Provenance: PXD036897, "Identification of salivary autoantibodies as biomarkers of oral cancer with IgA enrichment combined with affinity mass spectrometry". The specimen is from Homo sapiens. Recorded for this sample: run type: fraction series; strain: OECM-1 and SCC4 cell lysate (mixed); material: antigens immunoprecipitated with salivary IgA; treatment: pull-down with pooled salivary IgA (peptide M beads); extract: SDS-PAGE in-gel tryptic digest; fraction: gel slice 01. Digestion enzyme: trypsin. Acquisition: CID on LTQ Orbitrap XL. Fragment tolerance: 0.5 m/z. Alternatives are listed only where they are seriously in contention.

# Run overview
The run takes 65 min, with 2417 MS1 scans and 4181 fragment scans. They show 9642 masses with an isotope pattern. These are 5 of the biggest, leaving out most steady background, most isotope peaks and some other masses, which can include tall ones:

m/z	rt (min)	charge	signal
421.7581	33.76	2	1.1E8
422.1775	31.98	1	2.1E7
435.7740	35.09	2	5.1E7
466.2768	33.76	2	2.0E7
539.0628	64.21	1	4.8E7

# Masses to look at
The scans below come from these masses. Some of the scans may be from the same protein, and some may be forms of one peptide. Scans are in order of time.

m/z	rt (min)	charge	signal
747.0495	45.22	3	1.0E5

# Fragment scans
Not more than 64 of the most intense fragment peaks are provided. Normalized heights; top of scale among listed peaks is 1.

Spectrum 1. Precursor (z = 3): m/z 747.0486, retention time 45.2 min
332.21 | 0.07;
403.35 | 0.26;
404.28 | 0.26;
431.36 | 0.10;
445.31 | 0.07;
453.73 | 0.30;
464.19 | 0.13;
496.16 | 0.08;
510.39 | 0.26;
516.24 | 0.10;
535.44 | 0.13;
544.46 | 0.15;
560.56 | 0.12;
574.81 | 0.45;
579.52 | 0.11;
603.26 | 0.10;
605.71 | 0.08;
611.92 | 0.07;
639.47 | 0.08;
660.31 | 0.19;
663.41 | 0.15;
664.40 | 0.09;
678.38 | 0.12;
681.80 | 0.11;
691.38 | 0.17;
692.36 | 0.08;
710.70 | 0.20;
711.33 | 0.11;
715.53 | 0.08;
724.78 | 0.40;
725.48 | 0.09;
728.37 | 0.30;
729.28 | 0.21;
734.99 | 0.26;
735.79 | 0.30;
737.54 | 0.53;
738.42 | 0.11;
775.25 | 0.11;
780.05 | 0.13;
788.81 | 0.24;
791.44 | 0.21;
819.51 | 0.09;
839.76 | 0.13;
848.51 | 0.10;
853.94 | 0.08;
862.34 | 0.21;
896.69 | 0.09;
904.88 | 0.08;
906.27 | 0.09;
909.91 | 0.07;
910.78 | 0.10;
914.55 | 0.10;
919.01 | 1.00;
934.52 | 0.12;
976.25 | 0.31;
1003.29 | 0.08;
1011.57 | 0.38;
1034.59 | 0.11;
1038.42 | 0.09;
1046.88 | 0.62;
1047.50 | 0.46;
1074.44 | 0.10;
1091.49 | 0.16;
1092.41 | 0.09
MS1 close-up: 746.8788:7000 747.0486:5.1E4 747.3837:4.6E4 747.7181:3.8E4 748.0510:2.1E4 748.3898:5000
Possible identities: no confident match

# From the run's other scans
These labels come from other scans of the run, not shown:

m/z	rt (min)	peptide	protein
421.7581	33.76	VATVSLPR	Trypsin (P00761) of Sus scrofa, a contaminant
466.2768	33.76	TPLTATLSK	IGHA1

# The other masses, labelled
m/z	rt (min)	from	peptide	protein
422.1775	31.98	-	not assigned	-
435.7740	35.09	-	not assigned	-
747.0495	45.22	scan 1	not assigned	-
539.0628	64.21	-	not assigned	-